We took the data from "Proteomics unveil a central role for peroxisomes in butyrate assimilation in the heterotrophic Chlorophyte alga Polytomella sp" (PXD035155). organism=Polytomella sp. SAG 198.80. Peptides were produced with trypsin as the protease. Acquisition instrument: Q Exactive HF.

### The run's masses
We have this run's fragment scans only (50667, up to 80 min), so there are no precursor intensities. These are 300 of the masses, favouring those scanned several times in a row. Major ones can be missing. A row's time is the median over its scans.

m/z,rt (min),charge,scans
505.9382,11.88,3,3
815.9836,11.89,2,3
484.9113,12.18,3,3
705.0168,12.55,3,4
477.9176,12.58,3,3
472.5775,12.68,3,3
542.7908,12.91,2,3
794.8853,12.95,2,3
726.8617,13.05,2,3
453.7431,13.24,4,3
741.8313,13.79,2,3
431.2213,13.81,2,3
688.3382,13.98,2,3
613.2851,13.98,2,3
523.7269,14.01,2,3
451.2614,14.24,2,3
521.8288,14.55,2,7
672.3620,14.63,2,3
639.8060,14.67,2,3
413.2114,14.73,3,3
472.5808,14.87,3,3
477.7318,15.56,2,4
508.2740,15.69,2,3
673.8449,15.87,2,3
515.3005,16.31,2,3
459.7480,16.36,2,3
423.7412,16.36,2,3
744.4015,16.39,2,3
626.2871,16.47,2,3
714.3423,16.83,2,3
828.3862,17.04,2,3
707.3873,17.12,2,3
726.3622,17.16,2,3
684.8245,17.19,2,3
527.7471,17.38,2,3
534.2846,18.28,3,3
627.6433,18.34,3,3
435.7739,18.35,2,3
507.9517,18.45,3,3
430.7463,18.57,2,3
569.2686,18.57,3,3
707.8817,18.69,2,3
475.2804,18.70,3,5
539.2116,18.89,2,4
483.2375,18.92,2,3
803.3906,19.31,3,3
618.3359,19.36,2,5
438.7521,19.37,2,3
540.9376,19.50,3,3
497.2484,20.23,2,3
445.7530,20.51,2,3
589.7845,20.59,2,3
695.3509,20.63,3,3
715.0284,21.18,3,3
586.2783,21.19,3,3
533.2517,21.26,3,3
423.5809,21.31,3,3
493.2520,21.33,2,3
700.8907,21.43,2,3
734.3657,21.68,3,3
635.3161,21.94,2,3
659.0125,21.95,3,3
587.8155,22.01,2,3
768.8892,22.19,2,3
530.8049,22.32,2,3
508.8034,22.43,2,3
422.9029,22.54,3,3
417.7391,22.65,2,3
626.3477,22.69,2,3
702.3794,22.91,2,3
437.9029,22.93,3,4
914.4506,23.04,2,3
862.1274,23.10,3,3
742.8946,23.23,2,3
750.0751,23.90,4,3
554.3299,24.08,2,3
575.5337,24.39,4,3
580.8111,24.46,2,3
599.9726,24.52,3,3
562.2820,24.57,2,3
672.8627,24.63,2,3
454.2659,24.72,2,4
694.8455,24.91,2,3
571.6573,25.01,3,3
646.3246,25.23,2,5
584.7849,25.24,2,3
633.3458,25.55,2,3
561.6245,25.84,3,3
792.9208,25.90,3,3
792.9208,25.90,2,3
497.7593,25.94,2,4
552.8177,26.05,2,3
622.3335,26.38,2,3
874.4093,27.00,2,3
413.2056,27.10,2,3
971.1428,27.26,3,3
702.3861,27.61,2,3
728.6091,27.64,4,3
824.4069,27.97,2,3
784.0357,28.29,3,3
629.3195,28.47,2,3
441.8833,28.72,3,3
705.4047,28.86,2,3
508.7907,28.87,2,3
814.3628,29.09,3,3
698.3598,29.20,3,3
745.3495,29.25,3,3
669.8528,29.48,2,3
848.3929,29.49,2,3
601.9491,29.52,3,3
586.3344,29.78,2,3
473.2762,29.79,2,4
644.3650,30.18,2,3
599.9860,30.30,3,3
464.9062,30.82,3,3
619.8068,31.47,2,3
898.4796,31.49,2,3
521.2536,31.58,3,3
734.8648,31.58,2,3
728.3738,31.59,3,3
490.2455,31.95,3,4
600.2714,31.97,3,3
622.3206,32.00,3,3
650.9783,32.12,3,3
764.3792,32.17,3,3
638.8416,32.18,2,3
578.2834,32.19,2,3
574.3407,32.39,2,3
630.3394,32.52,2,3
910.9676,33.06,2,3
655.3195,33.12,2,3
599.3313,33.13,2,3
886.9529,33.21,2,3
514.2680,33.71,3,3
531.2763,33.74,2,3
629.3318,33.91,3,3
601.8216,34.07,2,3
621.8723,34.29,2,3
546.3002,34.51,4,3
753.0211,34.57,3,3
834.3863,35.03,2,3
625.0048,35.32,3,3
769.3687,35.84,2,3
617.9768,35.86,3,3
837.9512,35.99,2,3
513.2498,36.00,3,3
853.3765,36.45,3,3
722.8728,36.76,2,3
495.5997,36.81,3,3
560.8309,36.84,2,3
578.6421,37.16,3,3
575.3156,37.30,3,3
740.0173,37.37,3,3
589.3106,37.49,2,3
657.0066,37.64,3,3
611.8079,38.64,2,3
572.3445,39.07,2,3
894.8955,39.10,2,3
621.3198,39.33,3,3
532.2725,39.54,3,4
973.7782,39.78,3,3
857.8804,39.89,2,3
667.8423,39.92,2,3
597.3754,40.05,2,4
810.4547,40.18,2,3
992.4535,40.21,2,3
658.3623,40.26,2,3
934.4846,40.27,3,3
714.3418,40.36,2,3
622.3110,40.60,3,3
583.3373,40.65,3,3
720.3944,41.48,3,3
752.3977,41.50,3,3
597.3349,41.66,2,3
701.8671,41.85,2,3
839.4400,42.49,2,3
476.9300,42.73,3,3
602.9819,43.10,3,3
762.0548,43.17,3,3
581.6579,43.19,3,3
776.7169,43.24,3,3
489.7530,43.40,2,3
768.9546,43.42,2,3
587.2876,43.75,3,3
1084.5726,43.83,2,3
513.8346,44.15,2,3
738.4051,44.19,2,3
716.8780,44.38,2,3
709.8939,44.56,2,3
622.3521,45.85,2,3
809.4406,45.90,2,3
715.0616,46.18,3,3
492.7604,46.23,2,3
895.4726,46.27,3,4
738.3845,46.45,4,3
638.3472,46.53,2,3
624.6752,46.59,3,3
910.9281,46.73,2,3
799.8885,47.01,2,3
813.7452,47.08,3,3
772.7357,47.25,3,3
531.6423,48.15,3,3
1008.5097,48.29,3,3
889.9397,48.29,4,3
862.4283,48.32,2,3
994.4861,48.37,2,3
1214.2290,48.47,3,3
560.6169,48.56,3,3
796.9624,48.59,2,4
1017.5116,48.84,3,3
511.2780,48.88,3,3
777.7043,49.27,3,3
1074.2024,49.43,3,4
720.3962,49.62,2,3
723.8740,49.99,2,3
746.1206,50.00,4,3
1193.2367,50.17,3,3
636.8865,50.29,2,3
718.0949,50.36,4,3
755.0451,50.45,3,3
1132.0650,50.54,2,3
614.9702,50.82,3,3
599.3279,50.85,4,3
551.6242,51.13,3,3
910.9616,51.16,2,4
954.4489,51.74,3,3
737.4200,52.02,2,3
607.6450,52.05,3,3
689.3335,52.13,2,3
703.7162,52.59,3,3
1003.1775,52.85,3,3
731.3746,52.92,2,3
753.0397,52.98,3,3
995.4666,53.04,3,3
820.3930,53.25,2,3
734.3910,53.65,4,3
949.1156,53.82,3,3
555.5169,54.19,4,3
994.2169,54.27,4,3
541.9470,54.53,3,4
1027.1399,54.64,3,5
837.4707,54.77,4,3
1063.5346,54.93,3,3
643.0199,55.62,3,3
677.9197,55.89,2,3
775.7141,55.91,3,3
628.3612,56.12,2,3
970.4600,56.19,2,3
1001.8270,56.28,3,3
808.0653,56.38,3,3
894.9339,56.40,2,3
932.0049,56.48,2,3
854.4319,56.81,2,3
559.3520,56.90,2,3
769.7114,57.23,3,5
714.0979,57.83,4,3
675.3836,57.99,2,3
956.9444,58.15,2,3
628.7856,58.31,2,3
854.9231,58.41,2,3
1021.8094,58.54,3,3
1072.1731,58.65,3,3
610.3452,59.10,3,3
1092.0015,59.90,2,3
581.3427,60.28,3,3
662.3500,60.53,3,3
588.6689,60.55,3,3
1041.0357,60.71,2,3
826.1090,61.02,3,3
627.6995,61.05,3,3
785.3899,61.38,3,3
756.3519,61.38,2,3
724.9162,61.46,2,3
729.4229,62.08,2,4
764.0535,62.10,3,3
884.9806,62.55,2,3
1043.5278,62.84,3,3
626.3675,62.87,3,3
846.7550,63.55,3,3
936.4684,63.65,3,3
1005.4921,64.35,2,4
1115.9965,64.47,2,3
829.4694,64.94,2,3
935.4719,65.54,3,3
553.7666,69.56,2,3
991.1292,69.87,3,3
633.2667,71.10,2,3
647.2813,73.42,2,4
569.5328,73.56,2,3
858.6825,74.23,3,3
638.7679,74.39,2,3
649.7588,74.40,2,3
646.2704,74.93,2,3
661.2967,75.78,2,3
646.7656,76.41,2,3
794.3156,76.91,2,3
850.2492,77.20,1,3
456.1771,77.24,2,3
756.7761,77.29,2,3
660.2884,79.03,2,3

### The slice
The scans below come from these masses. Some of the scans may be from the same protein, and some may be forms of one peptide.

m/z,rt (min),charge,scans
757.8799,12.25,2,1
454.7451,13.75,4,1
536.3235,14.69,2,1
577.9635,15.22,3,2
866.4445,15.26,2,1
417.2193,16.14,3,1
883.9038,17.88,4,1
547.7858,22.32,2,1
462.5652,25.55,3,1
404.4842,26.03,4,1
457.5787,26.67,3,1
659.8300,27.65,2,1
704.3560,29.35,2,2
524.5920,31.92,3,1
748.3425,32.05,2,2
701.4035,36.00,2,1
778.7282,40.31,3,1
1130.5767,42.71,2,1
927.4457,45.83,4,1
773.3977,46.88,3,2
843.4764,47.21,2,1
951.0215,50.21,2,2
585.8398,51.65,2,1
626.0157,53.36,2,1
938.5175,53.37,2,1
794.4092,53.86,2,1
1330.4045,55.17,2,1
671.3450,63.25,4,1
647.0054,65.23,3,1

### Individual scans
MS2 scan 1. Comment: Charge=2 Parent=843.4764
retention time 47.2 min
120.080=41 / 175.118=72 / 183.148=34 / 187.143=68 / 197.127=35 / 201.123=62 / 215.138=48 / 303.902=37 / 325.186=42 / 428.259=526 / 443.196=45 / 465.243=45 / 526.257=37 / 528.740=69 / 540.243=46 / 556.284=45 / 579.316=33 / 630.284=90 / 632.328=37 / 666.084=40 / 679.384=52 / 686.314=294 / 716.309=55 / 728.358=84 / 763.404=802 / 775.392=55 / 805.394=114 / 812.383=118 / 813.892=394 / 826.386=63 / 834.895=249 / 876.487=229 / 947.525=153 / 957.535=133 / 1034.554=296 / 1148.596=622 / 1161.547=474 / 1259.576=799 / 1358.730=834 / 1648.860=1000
What each peak is: 120.080 -> immonium F, 175.118 -> y1+, 187.143 -> a2+, 197.127 -> b2-H2O+, 215.138 -> b2+, 325.186 -> internal PIN, 579.316 -> y5+, 763.404 -> y7+, 876.487 -> y8+, 947.525 -> y9+, 1034.554 -> y10+, 1148.596 -> y11+, 1358.730 -> y13+
Sequence: ITLPINSALPSASFVR [firm]
Protein: Uncharacterized protein (PPAR00522_LOCUS12024, A0A7S0V306, Polytomella parva)

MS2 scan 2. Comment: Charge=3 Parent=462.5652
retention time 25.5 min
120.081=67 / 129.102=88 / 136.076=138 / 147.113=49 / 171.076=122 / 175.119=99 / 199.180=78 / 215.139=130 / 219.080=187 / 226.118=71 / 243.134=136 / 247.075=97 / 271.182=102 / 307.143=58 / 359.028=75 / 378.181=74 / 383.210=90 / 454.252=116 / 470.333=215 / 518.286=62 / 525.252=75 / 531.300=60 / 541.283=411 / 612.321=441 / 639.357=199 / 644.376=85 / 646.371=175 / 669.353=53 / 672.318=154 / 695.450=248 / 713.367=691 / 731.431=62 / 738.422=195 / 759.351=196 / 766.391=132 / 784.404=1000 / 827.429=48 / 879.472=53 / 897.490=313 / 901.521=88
What each peak is: 175.119 -> y1+, 215.139 -> internal LE-CO, 219.080 -> a2+, 243.134 -> internal LE, 247.075 -> b2+, 383.210 -> y3+, 454.252 -> y4+, 541.283 -> y5+, 612.321 -> y6+, 713.367 -> y7+, 766.391 -> y8-H2O+, 784.404 -> y8+, 879.472 -> y9-H2O+, 897.490 -> y9+
Sequence: DMLEIATASAHAR [firm]
Protein: Uncharacterized protein (PPAR00522_LOCUS10826, A0A7S0UX72, Polytomella parva)

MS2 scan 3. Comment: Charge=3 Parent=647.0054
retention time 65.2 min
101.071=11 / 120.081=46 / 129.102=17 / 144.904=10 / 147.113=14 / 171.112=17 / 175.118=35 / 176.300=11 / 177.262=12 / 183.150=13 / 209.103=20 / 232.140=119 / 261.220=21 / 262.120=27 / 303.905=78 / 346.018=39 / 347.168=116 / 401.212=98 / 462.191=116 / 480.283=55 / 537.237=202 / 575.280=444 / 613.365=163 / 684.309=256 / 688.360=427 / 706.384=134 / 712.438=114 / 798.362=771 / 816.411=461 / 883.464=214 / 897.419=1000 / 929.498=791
What each peak is: 101.071 -> immonium Q, 120.081 -> immonium F, 175.118 -> y1+, 209.103 -> b2+, 232.140 -> y2+, 262.120 -> internal FN, 347.168 -> y3+, 462.191 -> y4+, 537.237 -> b5+, 575.280 -> y5+, 684.309 -> b6+, 688.360 -> y6+, 798.362 -> b7+, 816.411 -> y7+, 897.419 -> b8+, 929.498 -> y8+
Sequence: AHNDVFNVLLQILDDGR [firm]
Protein: Uncharacterized protein (PPAR00522_LOCUS10826, A0A7S0UX72, Polytomella parva)

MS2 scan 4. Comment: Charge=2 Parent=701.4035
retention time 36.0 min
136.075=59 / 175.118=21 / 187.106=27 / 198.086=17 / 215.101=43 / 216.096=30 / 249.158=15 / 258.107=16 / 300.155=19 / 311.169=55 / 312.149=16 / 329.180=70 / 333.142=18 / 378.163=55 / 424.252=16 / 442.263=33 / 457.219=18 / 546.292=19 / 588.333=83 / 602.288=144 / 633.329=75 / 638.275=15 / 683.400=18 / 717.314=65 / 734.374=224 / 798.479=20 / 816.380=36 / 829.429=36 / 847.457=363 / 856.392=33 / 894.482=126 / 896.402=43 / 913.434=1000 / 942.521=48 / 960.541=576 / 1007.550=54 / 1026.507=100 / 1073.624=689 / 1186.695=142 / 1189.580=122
What each peak is: 175.118 -> y1+, 198.086 -> b2-H2O+, 216.096 -> b2+, 311.169 -> b3-H2O+, 329.180 -> b3+, 424.252 -> b4-H2O+, 442.263 -> b4+, 546.292 -> y5+, 633.329 -> y6+, 734.374 -> y7+, 847.457 -> y8+, 960.541 -> y9+, 1073.624 -> y10+
Sequence: NTIIILTSNLGSR [firm]
Protein: Uncharacterized protein (PPAR00522_LOCUS10826, A0A7S0UX72, Polytomella parva)
Probably mixed in: DVYIPVDYYTR (2+), giving 215.101 -> b2+, 378.163 -> b3+, 602.288 -> y4+, 717.314 -> y5+, 816.380 -> y6+, 913.434 -> y7+, 1189.580 -> y9+

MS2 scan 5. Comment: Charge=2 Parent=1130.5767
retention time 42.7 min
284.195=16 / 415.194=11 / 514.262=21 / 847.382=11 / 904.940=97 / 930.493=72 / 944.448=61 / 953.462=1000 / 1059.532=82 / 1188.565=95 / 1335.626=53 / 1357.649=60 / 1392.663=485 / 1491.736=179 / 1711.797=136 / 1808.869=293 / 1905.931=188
What each peak is: 284.195 -> b3+, 415.194 -> internal PPGY, 514.262 -> internal PPGYV, 904.940 -> y17++, 930.493 -> y9+, 944.448 -> y18-H2O++, 953.462 -> y18++, 1059.532 -> y10+, 1188.565 -> y11+, 1335.626 -> y12+, 1392.663 -> y13+, 1491.736 -> y14+, 1711.797 -> y16+, 1808.869 -> y17+, 1905.931 -> y18+
Sequence: LIGAPPGYVGFEEGGQLTEAVR [good]
Protein: Uncharacterized protein (PPAR00522_LOCUS10826, A0A7S0UX72, Polytomella parva)

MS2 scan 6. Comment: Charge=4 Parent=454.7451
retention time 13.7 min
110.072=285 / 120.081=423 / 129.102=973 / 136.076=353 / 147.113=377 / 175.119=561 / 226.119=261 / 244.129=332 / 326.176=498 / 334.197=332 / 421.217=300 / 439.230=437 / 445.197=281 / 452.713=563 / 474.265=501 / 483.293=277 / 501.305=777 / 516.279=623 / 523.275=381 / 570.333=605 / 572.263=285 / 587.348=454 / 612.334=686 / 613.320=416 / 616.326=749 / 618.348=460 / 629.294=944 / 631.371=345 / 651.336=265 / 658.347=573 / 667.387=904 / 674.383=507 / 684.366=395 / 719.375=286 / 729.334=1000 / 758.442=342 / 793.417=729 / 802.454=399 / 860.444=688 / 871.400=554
What each peak is: 110.072 -> immonium H, 129.102 -> y1-H2O+, 136.076 -> immonium Y, 147.113 -> y1+, 421.217 -> b4-H2O+, 439.230 -> b4+, 483.293 -> y5-H2O+, 501.305 -> y5+, 516.279 -> y9-H2O++, 612.334 -> y6-H2O+, 613.320 -> y6-NH3+, 758.442 -> y7+
Sequence: HSTLTQVQYKEPSLGK [good]
Protein: Uncharacterized protein (PPAR00522_LOCUS17385, A0A7S0VIV4, Polytomella parva)

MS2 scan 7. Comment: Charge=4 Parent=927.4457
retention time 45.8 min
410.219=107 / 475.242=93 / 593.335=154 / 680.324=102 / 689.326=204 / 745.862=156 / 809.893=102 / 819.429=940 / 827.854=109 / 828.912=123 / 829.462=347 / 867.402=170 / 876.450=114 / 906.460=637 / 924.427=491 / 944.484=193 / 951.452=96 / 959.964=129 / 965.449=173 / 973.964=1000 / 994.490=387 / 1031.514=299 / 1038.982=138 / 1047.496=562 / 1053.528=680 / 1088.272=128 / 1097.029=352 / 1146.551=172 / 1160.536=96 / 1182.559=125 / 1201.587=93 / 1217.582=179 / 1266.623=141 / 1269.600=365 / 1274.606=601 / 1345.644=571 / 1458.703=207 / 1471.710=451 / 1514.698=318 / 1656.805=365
What each peak is: 410.219 -> y7++, 593.335 -> y5+, 680.324 -> b13-H2O++, 689.326 -> b13++, 745.862 -> b14++, 809.893 -> b15++, 819.429 -> y7+, 867.402 -> b16++, 906.460 -> y8+, 924.427 -> b17++, 965.449 -> b18-NH3++, 973.964 -> b18++, 1038.982 -> b19-NH3++, 1047.496 -> b19++, 1053.528 -> y9+, 1097.029 -> b20++, 1160.536 -> b22-NH3++, 1182.559 -> y10+, 1269.600 -> y11+, 1514.698 -> y14+
Sequence: GDHRPVTIGENSNIQDNVFVGSTSEFSPETFIGR [good]
Protein: Uncharacterized protein (PPAR00522_LOCUS17385, A0A7S0VIV4, Polytomella parva)

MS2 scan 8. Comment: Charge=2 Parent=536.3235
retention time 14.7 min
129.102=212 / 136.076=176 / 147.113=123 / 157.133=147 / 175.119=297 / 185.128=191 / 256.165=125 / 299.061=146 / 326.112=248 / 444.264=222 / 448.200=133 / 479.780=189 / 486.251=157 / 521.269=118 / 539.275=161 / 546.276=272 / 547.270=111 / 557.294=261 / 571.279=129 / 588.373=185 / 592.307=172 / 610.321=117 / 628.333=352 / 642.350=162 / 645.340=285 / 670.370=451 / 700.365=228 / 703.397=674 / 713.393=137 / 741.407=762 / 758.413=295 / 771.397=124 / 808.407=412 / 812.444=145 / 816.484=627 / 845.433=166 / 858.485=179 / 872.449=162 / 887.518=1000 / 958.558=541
What each peak is: 129.102 -> y1-H2O+, 147.113 -> y1+, 157.133 -> a2+, 185.128 -> b2+, 256.165 -> b3+, 444.264 -> y8++, 479.780 -> y9++, 588.373 -> y5+, 703.397 -> y6+, 741.407 -> b7+, 816.484 -> y7+, 887.518 -> y8+, 958.558 -> y9+
Sequence: LAALDKELAK [firm]
Protein: Uncharacterized protein (PPAR00522_LOCUS10826, A0A7S0UX72, Polytomella parva)

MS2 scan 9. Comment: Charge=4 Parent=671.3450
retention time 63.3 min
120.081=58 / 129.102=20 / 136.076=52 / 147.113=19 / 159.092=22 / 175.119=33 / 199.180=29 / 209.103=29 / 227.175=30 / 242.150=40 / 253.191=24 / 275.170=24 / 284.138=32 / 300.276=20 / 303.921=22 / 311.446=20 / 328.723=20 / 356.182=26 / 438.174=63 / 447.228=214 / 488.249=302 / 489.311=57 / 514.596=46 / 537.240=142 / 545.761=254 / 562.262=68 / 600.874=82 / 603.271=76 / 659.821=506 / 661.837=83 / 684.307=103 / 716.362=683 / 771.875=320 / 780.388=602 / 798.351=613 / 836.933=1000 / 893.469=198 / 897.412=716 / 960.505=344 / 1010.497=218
Against scan 3, this peptide measures about 743.36 Da heavier. The peaks in common include that scan's b2+, b5+, b6+, b7+, b8+ and y1+.
What each peak is: 120.081 -> immonium F, 175.119 -> y1+, 199.180 -> internal LL-CO, 209.103 -> b2+, 227.175 -> internal LL, 242.150 -> internal LQ, 438.174 -> b4+, 447.228 -> y4+, 488.249 -> y9++, 537.240 -> b5+, 545.761 -> y10++, 562.262 -> y5+, 603.271 -> y11++, 659.821 -> y12++, 684.307 -> b6+, 716.362 -> y13++, 771.875 -> y14-NH3++, 780.388 -> y14++, 798.351 -> b7+, 836.933 -> y15++, 893.469 -> y16++, 897.412 -> b8+, 1010.497 -> b9+
Sequence: AHNDVFNVLLQILDDGRVTDSQGR [firm]
Protein: Uncharacterized protein (PPAR00522_LOCUS10826, A0A7S0UX72, Polytomella parva)

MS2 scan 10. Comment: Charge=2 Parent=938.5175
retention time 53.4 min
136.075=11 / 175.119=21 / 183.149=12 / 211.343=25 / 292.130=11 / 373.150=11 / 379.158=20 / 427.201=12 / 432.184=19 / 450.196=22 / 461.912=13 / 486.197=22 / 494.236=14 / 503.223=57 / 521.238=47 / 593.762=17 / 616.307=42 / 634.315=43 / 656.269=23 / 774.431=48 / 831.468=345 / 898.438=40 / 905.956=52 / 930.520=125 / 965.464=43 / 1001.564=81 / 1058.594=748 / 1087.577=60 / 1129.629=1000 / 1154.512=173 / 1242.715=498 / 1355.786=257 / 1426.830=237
What each peak is: 136.075 -> immonium Y, 175.119 -> y1+, 292.130 -> internal YQ, 379.158 -> b3+, 432.184 -> b4-H2O+, 450.196 -> b4+, 503.223 -> b5-H2O+, 521.238 -> b5+, 616.307 -> b6-H2O+, 634.315 -> b6+, 774.431 -> y8+, 831.468 -> y9+, 930.520 -> y10+, 1001.564 -> y11+, 1058.594 -> y12+, 1129.629 -> y13+, 1242.715 -> y14+, 1355.786 -> y15+, 1426.830 -> y16+
Sequence: SYQAALIAGAVGGAASSLIR [firm]
Protein: Mitochondrial carrier protein (PPAR00522_LOCUS13022, A0A7S0YI42, Polytomella parva)

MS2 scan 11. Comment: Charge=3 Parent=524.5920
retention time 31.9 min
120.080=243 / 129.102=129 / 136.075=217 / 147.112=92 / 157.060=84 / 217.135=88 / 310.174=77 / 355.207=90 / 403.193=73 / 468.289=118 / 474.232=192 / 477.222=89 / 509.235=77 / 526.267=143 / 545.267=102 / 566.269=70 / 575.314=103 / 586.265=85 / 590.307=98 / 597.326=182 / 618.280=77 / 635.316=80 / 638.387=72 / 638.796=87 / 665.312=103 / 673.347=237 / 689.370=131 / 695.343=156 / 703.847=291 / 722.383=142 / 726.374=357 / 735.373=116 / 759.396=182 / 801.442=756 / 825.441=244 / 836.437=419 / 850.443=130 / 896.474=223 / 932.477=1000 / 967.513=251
What each peak is: 120.080 -> immonium F, 129.102 -> y1-H2O+, 147.112 -> y1+, 355.207 -> y3+, 403.193 -> internal PSFA, 468.289 -> y4+, 474.232 -> internal PSFAA, 509.235 -> internal EELH, 545.267 -> internal PSFAAA, 597.326 -> y5+, 726.374 -> y6+, 825.441 -> y7+, 896.474 -> y8+, 967.513 -> y9+
Sequence: SDPSFAAAVEELHAK [firm]
Protein: Acyltransferase (PPAR00522_LOCUS17461, A0A7S0YRY4, Polytomella parva)

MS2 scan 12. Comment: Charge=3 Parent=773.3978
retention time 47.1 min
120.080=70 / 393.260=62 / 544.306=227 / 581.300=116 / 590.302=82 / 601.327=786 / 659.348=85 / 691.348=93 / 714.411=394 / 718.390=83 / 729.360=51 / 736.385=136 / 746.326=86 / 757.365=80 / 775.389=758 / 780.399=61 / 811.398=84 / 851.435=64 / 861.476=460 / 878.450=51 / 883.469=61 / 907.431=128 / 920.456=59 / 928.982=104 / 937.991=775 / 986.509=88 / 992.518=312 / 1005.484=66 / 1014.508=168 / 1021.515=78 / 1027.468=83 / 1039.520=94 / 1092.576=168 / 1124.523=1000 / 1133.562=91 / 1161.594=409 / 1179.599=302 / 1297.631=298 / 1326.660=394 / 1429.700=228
What each peak is: 120.080 -> immonium F, 544.306 -> y6+, 581.300 -> b12-H2O++, 590.302 -> b12++, 601.327 -> y7+, 714.411 -> y8+, 729.360 -> b14++, 811.398 -> b8+, 861.476 -> y9+, 928.982 -> y18-H2O++, 937.991 -> y18++, 986.509 -> y19-H2O++, 992.518 -> y10+, 1092.576 -> b11+, 1161.594 -> b12-H2O+, 1179.599 -> b12+, 1326.660 -> b13+
Sequence: AGLSDPNRPIASFMFLGPSGVGK [good]
Protein: Uncharacterized protein (PPAR00522_LOCUS10826, A0A7S0UX72, Polytomella parva)

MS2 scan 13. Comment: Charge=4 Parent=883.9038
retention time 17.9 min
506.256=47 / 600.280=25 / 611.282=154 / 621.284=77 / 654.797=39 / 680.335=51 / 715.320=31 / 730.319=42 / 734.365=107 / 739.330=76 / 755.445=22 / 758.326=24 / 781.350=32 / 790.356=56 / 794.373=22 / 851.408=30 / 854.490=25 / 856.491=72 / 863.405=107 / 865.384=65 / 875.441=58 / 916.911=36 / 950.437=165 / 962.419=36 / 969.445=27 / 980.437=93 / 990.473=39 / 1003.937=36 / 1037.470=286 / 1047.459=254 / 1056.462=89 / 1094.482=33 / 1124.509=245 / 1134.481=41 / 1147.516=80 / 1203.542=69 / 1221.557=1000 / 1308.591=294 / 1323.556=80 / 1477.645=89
What each peak is: 506.256 -> y4+, 611.282 -> y11++, 621.284 -> y5+, 654.797 -> y12++, 680.335 -> b7+, 734.365 -> y6+, 781.350 -> b18-H2O++, 790.356 -> b18++, 794.373 -> b8+, 863.405 -> y7+, 916.911 -> b21-H2O++, 950.437 -> y8+, 962.419 -> b10-H2O+, 980.437 -> b10+, 1003.937 -> b23-H2O++, 1037.470 -> b11+, 1047.459 -> b24-H2O++, 1056.462 -> b24++, 1094.482 -> b12+, 1124.509 -> y10+, 1134.481 -> b13-NH3+, 1147.516 -> b26-H2O++, 1203.542 -> y11-H2O+, 1221.557 -> y11+, 1308.591 -> y12+, 1323.556 -> b15+
Sequence: GLSDGLHNADGGGGDGKAPSSSSSLSPSSSELDETTR [good]
Protein: Uncharacterized protein (PPAR00522_LOCUS10826, A0A7S0UX72, Polytomella parva)

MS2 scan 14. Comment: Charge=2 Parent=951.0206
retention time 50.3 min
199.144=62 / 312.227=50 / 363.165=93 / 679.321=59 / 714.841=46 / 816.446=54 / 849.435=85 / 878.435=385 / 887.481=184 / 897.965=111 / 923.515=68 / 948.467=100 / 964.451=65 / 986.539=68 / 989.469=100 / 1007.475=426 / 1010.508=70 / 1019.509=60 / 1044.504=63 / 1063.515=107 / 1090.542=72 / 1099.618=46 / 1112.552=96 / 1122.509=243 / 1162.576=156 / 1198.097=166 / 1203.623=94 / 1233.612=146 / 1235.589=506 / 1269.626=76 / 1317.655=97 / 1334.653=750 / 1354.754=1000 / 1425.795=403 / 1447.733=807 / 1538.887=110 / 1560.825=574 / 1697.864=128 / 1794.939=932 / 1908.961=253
What each peak is: 363.165 -> b3+, 816.446 -> y8+, 887.481 -> y9+, 986.539 -> y10+, 1099.618 -> y11+, 1354.754 -> y14+, 1425.795 -> y15+, 1538.887 -> y16+
Sequence: NTFIAPSALVAGDVIIGDK [good]
Protein: Uncharacterized protein (PPAR00522_LOCUS17385, A0A7S0VIV4, Polytomella parva)

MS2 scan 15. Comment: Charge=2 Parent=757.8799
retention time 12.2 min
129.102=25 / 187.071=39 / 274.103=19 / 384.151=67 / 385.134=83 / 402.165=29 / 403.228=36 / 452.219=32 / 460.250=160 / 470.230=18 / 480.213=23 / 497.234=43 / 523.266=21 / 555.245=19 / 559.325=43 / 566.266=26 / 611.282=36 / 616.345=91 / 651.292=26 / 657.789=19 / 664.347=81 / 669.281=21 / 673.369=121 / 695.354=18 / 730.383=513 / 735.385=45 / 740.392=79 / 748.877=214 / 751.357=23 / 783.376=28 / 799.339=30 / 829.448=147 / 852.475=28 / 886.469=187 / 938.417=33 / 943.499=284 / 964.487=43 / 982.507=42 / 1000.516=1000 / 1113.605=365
What each peak is: 129.102 -> y1-H2O+, 187.071 -> internal GE, 274.103 -> internal SGE, 384.151 -> b4-H2O+, 385.134 -> b4-NH3+, 402.165 -> b4+, 403.228 -> y5+, 460.250 -> y6+, 497.234 -> b5-H2O+, 555.245 -> b6-NH3+, 559.325 -> y7+, 611.282 -> b7-H2O+, 616.345 -> y8+, 669.281 -> b8-NH3+, 673.369 -> y9+, 730.383 -> y10+, 748.877 -> precursor-H2O++, 829.448 -> y11+, 886.469 -> y12+, 938.417 -> b12-H2O+, 943.499 -> y13+, 1000.516 -> y14+, 1113.605 -> y15+
Sequence: QSGELGGGVGGGVGGGAAK [firm]
Protein: Uncharacterized protein (PPAR00522_LOCUS10826, A0A7S0UX72, Polytomella parva)

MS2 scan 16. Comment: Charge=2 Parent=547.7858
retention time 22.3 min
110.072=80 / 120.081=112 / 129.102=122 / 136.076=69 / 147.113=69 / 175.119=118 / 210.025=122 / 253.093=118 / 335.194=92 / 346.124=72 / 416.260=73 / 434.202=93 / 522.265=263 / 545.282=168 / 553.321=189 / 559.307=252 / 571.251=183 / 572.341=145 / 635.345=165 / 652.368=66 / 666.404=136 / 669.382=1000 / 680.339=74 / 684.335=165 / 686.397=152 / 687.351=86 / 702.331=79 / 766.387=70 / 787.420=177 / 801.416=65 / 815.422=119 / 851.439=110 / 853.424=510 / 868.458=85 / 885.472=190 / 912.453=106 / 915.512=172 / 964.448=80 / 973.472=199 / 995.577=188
What each peak is: 120.081 -> immonium F, 129.102 -> y1-H2O+, 147.113 -> y1+, 522.265 -> y6+, 635.345 -> y7+, 687.351 -> b7+, 766.387 -> y8+, 853.424 -> y9+, 964.448 -> y10-NH3+
Sequence: LQSMIGGGGFK [firm]
Protein: Mitochondrial carrier protein (PPAR00522_LOCUS13022, A0A7S0YI42, Polytomella parva)

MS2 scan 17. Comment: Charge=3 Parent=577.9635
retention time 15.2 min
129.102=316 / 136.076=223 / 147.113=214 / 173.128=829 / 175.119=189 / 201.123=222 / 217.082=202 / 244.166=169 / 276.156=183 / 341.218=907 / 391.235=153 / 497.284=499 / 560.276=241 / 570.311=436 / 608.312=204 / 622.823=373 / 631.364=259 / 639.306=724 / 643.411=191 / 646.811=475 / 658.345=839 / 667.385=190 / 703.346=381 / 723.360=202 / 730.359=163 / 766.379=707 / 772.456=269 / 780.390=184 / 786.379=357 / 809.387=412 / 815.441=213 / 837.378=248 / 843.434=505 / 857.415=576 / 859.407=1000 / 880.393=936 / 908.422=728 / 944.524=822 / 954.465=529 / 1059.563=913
What each peak is: 129.102 -> y1-H2O+, 147.113 -> y1+, 173.128 -> a2+, 201.123 -> b2+, 276.156 -> y2+, 622.823 -> y11++, 631.364 -> y5+, 658.345 -> y12++, 766.379 -> y14++, 944.524 -> y8+, 1059.563 -> y9+
Sequence: SLSEAGQDANKELLEK [firm]
Protein: Uncharacterized protein (PPAR00522_LOCUS13675, A0A7S0YIY4, Polytomella parva)

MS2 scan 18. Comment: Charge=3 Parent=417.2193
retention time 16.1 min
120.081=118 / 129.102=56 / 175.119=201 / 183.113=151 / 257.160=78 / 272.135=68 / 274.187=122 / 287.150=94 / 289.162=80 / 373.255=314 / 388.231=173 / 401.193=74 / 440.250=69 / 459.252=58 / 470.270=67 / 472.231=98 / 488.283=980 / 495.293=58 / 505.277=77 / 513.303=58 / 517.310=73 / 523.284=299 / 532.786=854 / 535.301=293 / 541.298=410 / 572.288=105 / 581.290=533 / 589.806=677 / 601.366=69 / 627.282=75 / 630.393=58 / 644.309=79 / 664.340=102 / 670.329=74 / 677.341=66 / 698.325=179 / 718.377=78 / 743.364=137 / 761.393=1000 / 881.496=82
What each peak is: 120.081 -> immonium F, 175.119 -> y1+, 272.135 -> y2-NH3+, 289.162 -> y2+, 388.231 -> y3+, 459.252 -> y7++, 472.231 -> b4-NH3+, 532.786 -> y8++, 535.301 -> y4+, 581.290 -> y9-NH3++, 589.806 -> y9++, 664.340 -> y5+, 698.325 -> b6-NH3+, 761.393 -> y6+
Sequence: ANFRPEFVNR [firm]
Protein: Uncharacterized protein (PPAR00522_LOCUS10826, A0A7S0UX72, Polytomella parva)

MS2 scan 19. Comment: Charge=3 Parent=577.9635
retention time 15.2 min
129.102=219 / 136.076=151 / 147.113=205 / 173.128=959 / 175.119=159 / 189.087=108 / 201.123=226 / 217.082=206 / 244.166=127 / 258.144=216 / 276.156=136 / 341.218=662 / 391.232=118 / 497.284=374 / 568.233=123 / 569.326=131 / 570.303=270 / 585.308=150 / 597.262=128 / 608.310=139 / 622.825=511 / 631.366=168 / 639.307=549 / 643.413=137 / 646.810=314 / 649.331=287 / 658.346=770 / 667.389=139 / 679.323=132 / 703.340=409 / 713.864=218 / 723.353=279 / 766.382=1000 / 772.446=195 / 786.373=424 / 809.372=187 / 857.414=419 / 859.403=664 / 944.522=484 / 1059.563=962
Same precursor as scan 17 and at about the same time. Recurring here: that scan's b2+, y1+, y2+, y5+, y9+, y11++, y12++ and y14++.
What each peak is: 129.102 -> y1-H2O+, 147.113 -> y1+, 173.128 -> a2+, 189.087 -> internal SE-CO, 201.123 -> b2+, 217.082 -> internal SE, 258.144 -> y2-H2O+, 276.156 -> y2+, 585.308 -> y10-H2O++, 622.825 -> y11++, 631.366 -> y5+, 658.346 -> y12++, 713.864 -> y13-H2O++, 766.382 -> y14++, 1059.563 -> y9+
Sequence: SLSEAGQDANKELLEK [good]
Protein: Uncharacterized protein (PPAR00522_LOCUS13675, A0A7S0YIY4, Polytomella parva)

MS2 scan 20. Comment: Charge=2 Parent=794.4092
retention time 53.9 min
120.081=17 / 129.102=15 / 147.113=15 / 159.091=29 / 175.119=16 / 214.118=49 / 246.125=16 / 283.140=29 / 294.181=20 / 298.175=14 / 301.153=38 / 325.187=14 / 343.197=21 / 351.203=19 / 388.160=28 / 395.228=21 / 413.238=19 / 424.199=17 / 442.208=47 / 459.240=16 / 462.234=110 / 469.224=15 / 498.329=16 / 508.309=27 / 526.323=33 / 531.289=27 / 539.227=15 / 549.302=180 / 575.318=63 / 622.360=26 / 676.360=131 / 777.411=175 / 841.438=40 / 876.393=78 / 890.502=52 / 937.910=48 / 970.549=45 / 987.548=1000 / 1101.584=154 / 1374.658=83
What each peak is: 129.102 -> y1-H2O+, 147.113 -> y1+, 159.091 -> immonium W, 214.118 -> b2+, 283.140 -> b3-H2O+, 301.153 -> b3+, 325.187 -> internal NPL, 388.160 -> internal NSW, 413.238 -> internal PLTT, 462.234 -> y3+, 469.224 -> b4-H2O+, 526.323 -> internal PLTTL, 575.318 -> y4+, 676.360 -> y5+, 777.411 -> y6+, 890.502 -> y7+, 987.548 -> y8+, 1101.584 -> y9+
Sequence: VNSWNPLTTLWEK [firm]
Protein: Uncharacterized protein (PPAR00522_LOCUS13675, A0A7S0YIY4, Polytomella parva)

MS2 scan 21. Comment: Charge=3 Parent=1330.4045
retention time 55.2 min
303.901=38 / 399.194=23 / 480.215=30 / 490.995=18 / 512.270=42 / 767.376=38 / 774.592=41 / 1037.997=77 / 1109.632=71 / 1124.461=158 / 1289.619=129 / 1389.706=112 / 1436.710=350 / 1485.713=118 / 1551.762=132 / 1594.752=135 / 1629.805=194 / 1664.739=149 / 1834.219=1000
What each peak is: no ion series assigned
Sequence: no peptide assigned

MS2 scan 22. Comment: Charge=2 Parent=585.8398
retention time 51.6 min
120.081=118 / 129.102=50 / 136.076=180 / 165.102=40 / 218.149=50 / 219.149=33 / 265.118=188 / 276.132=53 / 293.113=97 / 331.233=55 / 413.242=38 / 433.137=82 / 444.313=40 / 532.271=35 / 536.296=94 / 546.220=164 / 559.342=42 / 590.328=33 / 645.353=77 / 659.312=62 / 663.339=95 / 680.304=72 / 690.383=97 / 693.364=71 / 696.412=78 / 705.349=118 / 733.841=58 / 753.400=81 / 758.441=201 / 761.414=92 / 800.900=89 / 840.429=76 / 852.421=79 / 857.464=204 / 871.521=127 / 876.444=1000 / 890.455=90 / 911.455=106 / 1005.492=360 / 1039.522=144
What each peak is: 413.242 -> b4+, 532.271 -> y4+, 645.353 -> y5+, 758.441 -> y6+, 871.521 -> y7+
Sequence: ADLLLLLDER [good]
Protein: Beta-catenin-like protein 1 N-terminal domain-containing protein (PPAR00522_LOCUS13382, A0A7S0YIJ0, Polytomella parva)

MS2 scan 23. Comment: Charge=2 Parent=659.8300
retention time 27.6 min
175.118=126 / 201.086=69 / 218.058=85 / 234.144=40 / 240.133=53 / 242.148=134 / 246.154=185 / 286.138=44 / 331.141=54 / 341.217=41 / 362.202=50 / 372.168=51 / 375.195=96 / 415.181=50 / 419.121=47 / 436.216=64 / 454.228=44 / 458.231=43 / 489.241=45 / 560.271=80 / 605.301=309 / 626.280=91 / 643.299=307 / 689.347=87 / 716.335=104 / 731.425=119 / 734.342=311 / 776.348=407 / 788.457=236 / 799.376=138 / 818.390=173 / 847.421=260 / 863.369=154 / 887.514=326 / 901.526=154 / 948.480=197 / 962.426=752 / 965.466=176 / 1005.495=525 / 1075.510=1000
What each peak is: 201.086 -> b2+, 234.144 -> y2+, 242.148 -> internal ALG, 362.202 -> y3+, 372.168 -> internal GWQ, 454.228 -> b5-H2O+, 605.301 -> y5+, 716.335 -> y6-H2O+, 734.342 -> y6+, 847.421 -> y7+, 948.480 -> y8+, 1005.495 -> y9+
Sequence: EALGTLEGWQSK [firm]
Protein: t-SNARE coiled-coil homology domain-containing protein (PPAR00522_LOCUS14422, A0A7S0V3Z0, Polytomella parva)

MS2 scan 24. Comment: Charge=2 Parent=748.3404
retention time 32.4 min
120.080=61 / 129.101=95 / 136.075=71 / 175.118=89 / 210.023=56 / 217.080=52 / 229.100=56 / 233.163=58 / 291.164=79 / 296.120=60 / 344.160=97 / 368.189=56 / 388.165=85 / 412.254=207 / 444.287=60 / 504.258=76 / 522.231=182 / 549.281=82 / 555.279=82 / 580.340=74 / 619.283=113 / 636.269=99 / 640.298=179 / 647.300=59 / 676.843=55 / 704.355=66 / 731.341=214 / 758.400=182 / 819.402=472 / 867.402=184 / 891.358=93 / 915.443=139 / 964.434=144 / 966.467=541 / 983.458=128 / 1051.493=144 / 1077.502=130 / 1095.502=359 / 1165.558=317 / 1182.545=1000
What each peak is: 120.080 -> immonium F, 129.101 -> y1-H2O+, 217.080 -> b2+, 296.120 -> b3-H2O+, 504.258 -> y4+, 619.283 -> y5+, 640.298 -> y11++, 819.402 -> y7+, 966.467 -> y8+, 1077.502 -> y9-H2O+, 1095.502 -> y9+, 1182.545 -> y10+
Sequence: SEPSEFSIDDLEK [firm]
Protein: EVE domain-containing protein (PPAR00522_LOCUS19699, A0A7S0VGA9, Polytomella parva)

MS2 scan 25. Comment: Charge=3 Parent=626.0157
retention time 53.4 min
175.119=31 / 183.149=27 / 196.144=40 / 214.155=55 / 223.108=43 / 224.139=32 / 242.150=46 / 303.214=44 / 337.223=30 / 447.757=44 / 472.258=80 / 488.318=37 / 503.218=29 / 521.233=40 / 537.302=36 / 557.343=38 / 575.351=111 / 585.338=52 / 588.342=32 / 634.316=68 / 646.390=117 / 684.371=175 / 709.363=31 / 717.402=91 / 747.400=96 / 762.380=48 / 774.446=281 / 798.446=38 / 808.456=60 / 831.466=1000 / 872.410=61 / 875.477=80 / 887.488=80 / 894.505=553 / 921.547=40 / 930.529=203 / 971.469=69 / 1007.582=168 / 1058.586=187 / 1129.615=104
Same neutral mass as scan 10, at another charge and at about the same time. Shared peaks include that scan's b5+, b6+, y1+, y8+, y9+, y10+, y12+ and y13+.
What each peak is: 175.119 -> y1+, 223.108 -> a2+, 242.150 -> internal IAG, 488.318 -> y4+, 503.218 -> b5-H2O+, 521.233 -> b5+, 557.343 -> y5-H2O+, 575.351 -> y5+, 634.316 -> b6+, 646.390 -> y6+, 747.400 -> b7+, 774.446 -> y8+, 831.466 -> y9+, 930.529 -> y10+, 1058.586 -> y12+, 1129.615 -> y13+
Sequence: SYQAALIAGAVGGAASSLIR [firm]
Protein: Mitochondrial carrier protein (PPAR00522_LOCUS13022, A0A7S0YI42, Polytomella parva)

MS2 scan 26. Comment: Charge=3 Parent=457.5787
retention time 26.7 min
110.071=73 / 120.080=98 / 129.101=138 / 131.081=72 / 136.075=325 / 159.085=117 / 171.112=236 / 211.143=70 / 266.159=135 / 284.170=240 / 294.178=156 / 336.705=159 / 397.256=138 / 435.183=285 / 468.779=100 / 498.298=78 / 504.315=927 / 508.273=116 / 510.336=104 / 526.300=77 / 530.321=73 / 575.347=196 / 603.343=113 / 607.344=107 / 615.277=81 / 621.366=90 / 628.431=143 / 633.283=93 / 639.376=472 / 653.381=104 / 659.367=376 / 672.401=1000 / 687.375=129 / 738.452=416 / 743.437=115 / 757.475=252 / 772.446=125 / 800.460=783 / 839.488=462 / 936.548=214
What each peak is: 110.071 -> immonium H, 129.101 -> y1-H2O+, 136.075 -> immonium Y, 266.159 -> y2-H2O+, 284.170 -> y2+, 397.256 -> y3+, 435.183 -> b4+, 468.779 -> y8++, 510.336 -> y4+, 526.300 -> y9++, 615.277 -> b6-H2O+, 621.366 -> y5-H2O+, 633.283 -> b6+, 639.376 -> y5+, 653.381 -> internal PTVELL, 738.452 -> y6+, 839.488 -> y7+, 936.548 -> y8+
Sequence: YGVDPTVELLHK [firm]
Protein: Uncharacterized protein (PPAR00522_LOCUS13675, A0A7S0YIY4, Polytomella parva)
Probably mixed in: IGAPAPLFK (2+), giving 171.112 -> b2+, 294.178 -> y2+, 504.315 -> y4+, 575.347 -> y5+, 672.401 -> y6+, 743.437 -> y7+, 800.460 -> y8+

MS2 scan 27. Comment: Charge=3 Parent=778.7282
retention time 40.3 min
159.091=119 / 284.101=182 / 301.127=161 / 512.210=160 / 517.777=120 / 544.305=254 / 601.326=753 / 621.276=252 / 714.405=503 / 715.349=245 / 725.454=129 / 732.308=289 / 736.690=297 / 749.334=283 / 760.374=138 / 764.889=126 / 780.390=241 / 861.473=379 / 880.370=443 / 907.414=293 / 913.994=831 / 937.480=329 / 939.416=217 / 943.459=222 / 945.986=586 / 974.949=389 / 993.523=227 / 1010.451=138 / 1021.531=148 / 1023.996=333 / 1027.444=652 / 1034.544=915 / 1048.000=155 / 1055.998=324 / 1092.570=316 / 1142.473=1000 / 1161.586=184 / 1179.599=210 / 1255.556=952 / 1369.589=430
Against scan 12, this peptide measures about 15.99 Da heavier. Recurring here: that scan's b11+, b12+, y6+, y7+, y8+ and y9+. Moved by the same mass, divided by the ion's charge: scan 12's y18++ to 945.986.
What each peak is: 544.305 -> y6+, 601.326 -> y7+, 714.405 -> y8+, 861.473 -> y9+, 913.994 -> y18-CH4SO++, 937.480 -> y18-NH3++, 945.986 -> y18++, 1021.531 -> b10+, 1092.570 -> b11+, 1161.586 -> b12-H2O+, 1179.599 -> b12+
Sequence: AGLSDPNRPIASFM(ox)FLGPSGVGK [good]
Protein: Uncharacterized protein (PPAR00522_LOCUS10826, A0A7S0UX72, Polytomella parva)

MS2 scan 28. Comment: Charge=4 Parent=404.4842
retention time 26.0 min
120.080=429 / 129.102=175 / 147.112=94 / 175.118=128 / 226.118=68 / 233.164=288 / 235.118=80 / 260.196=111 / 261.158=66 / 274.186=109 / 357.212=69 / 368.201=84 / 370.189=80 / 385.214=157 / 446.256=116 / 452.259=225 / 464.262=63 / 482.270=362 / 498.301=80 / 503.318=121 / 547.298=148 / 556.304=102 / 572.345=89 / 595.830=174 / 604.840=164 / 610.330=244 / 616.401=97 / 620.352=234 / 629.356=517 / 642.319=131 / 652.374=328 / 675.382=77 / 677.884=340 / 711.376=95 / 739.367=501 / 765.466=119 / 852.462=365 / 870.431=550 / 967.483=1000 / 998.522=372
What each peak is: 120.080 -> immonium F, 129.102 -> y1-H2O+, 147.112 -> y1+, 233.164 -> a2+, 260.196 -> y2+, 261.158 -> b2+, 357.212 -> internal LDK, 368.201 -> internal PNR, 452.259 -> y11+++, 503.318 -> y4+, 610.330 -> internal PNRIE, 616.401 -> y5+, 620.352 -> y10-H2O++, 629.356 -> y10++, 677.884 -> y11++, 739.367 -> internal PNRIEE, 852.462 -> b7-H2O+
Sequence: IFPNRIEELDKLK [firm]
Protein: Uncharacterized protein (PPAR00522_LOCUS13675, A0A7S0YIY4, Polytomella parva)

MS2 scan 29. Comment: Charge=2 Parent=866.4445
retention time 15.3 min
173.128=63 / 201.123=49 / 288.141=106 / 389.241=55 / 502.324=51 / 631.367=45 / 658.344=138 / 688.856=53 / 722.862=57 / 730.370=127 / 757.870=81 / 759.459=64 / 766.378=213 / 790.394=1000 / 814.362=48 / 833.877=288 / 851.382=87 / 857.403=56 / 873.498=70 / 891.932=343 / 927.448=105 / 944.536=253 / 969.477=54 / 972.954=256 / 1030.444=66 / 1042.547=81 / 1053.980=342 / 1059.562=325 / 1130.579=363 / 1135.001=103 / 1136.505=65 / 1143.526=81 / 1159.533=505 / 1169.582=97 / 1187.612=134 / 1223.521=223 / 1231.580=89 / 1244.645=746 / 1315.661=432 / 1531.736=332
The same neutral mass as scan 17, in a different charge state and at about the same time. Recurring here: that scan's b2+, y5+, y8+, y9+, y12++ and y14++.
What each peak is: 173.128 -> a2+, 201.123 -> b2+, 389.241 -> y3+, 502.324 -> y4+, 631.367 -> y5+, 658.344 -> y12++, 722.862 -> y13++, 757.870 -> y14-NH3++, 759.459 -> y6+, 766.378 -> y14++, 873.498 -> y7+, 944.536 -> y8+, 1042.547 -> y9-NH3+, 1059.562 -> y9+, 1187.612 -> y10+, 1244.645 -> y11+, 1315.661 -> y12+, 1531.736 -> y14+
Sequence: SLSEAGQDANKELLEK [firm]
Protein: Uncharacterized protein (PPAR00522_LOCUS13675, A0A7S0YIY4, Polytomella parva)

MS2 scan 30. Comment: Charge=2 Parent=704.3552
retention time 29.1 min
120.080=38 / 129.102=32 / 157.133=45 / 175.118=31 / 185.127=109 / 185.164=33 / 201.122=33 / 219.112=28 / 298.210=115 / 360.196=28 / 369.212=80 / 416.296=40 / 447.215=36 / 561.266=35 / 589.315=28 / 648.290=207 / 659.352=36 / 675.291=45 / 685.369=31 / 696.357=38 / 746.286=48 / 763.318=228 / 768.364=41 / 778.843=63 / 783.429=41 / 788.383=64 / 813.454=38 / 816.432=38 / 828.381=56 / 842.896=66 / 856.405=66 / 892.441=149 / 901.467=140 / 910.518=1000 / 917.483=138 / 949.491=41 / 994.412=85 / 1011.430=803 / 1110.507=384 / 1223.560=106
What each peak is: 120.080 -> immonium F, 129.102 -> y1-H2O+, 157.133 -> a2+, 185.127 -> b2+, 201.122 -> y2-NH3+, 298.210 -> b3+, 447.215 -> y4+, 561.266 -> y5+, 648.290 -> y6+, 746.286 -> y7-NH3+, 763.318 -> y7+, 994.412 -> y9-NH3+, 1011.430 -> y9+, 1110.507 -> y10+
Sequence: ALLVTFDSNNDAK [firm]
Protein: t-SNARE coiled-coil homology domain-containing protein (PPAR00522_LOCUS14422, A0A7S0V3Z0, Polytomella parva)

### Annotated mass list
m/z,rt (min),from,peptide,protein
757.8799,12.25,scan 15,QSGELGGGVGGGVGGGAAK,Uncharacterized protein (A0A7S0UX72)
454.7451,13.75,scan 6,HSTLTQVQYKEPSLGK,Uncharacterized protein (A0A7S0VIV4)
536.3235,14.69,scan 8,LAALDKELAK,Uncharacterized protein (A0A7S0UX72)
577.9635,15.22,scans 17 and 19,SLSEAGQDANKELLEK,Uncharacterized protein (A0A7S0YIY4)
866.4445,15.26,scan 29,SLSEAGQDANKELLEK,Uncharacterized protein (A0A7S0YIY4)
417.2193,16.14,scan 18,ANFRPEFVNR,Uncharacterized protein (A0A7S0UX72)
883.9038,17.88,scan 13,GLSDGLHNADGGGGDGKAPSSSSSLSPSSSELDETTR,Uncharacterized protein (A0A7S0UX72)
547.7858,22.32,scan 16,LQSMIGGGGFK,Mitochondrial carrier protein (A0A7S0YI42)
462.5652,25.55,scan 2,DMLEIATASAHAR,Uncharacterized protein (A0A7S0UX72)
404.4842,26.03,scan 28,IFPNRIEELDKLK,Uncharacterized protein (A0A7S0YIY4)
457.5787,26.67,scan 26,YGVDPTVELLHK,Uncharacterized protein (A0A7S0YIY4)
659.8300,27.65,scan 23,EALGTLEGWQSK,t-SNARE coiled-coil homology domain-containing protein (A0A7S0V3Z0)
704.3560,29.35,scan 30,ALLVTFDSNNDAK,t-SNARE coiled-coil homology domain-containing protein (A0A7S0V3Z0)
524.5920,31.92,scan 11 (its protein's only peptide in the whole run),SDPSFAAAVEELHAK,Acyltransferase (A0A7S0YRY4) (rests on one peptide)
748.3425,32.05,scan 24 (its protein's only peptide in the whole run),SEPSEFSIDDLEK,EVE domain-containing protein (A0A7S0VGA9) (rests on one peptide)
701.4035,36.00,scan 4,NTIIILTSNLGSR,Uncharacterized protein (A0A7S0UX72)
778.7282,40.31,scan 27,AGLSDPNRPIASFM(ox)FLGPSGVGK,Uncharacterized protein (A0A7S0UX72)
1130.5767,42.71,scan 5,LIGAPPGYVGFEEGGQLTEAVR,Uncharacterized protein (A0A7S0UX72)
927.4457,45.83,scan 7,GDHRPVTIGENSNIQDNVFVGSTSEFSPETFIGR,Uncharacterized protein (A0A7S0VIV4)
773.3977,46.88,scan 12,AGLSDPNRPIASFMFLGPSGVGK,Uncharacterized protein (A0A7S0UX72)
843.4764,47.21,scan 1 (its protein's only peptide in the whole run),ITLPINSALPSASFVR,Uncharacterized protein (A0A7S0V306) (rests on one peptide)
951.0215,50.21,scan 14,NTFIAPSALVAGDVIIGDK,Uncharacterized protein (A0A7S0VIV4)
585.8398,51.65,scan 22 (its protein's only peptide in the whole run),ADLLLLLDER,Beta-catenin-like protein 1 N-terminal domain-containing protein (A0A7S0YIJ0) (rests on one peptide)
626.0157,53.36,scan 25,SYQAALIAGAVGGAASSLIR,Mitochondrial carrier protein (A0A7S0YI42)
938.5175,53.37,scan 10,SYQAALIAGAVGGAASSLIR,Mitochondrial carrier protein (A0A7S0YI42)
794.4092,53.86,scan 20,VNSWNPLTTLWEK,Uncharacterized protein (A0A7S0YIY4)
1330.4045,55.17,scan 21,no label,-
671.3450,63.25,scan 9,AHNDVFNVLLQILDDGRVTDSQGR,Uncharacterized protein (A0A7S0UX72)
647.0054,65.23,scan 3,AHNDVFNVLLQILDDGR,Uncharacterized protein (A0A7S0UX72)

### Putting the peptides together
- Scans 2, 3, 4, 5, 8, 9, 12, 13, 15, 18 and 27: 10 peptides of Uncharacterized protein (PPAR00522_LOCUS10826, A0A7S0UX72, Polytomella parva). These scans cover residues 185-194, 367-389, 424-445, 460-483, 489-514, 532-568, 581-590 and 692-710 of its 806 residues.
- Scans 6, 7 and 14: 3 peptides of Uncharacterized protein (PPAR00522_LOCUS17385, A0A7S0VIV4, Polytomella parva). These scans cover residues 43-77 and 88-121 of its 227 residues.
- Scans 10, 16 and 25: 2 peptides of Mitochondrial carrier protein (PPAR00522_LOCUS13022, A0A7S0YI42, Polytomella parva). These scans cover residues 175-185 and 234-253 of its 432 residues.
- Scans 17, 19, 20, 26, 28 and 29: 4 peptides of Uncharacterized protein (PPAR00522_LOCUS13675, A0A7S0YIY4, Polytomella parva). These scans cover residues 62-74, 139-151, 155-166 and 212-227 of its 240 residues.
- Scans 23 and 30: 2 peptides of t-SNARE coiled-coil homology domain-containing protein (PPAR00522_LOCUS14422, A0A7S0V3Z0, Polytomella parva). These scans cover residues 78-102 of its 300 residues.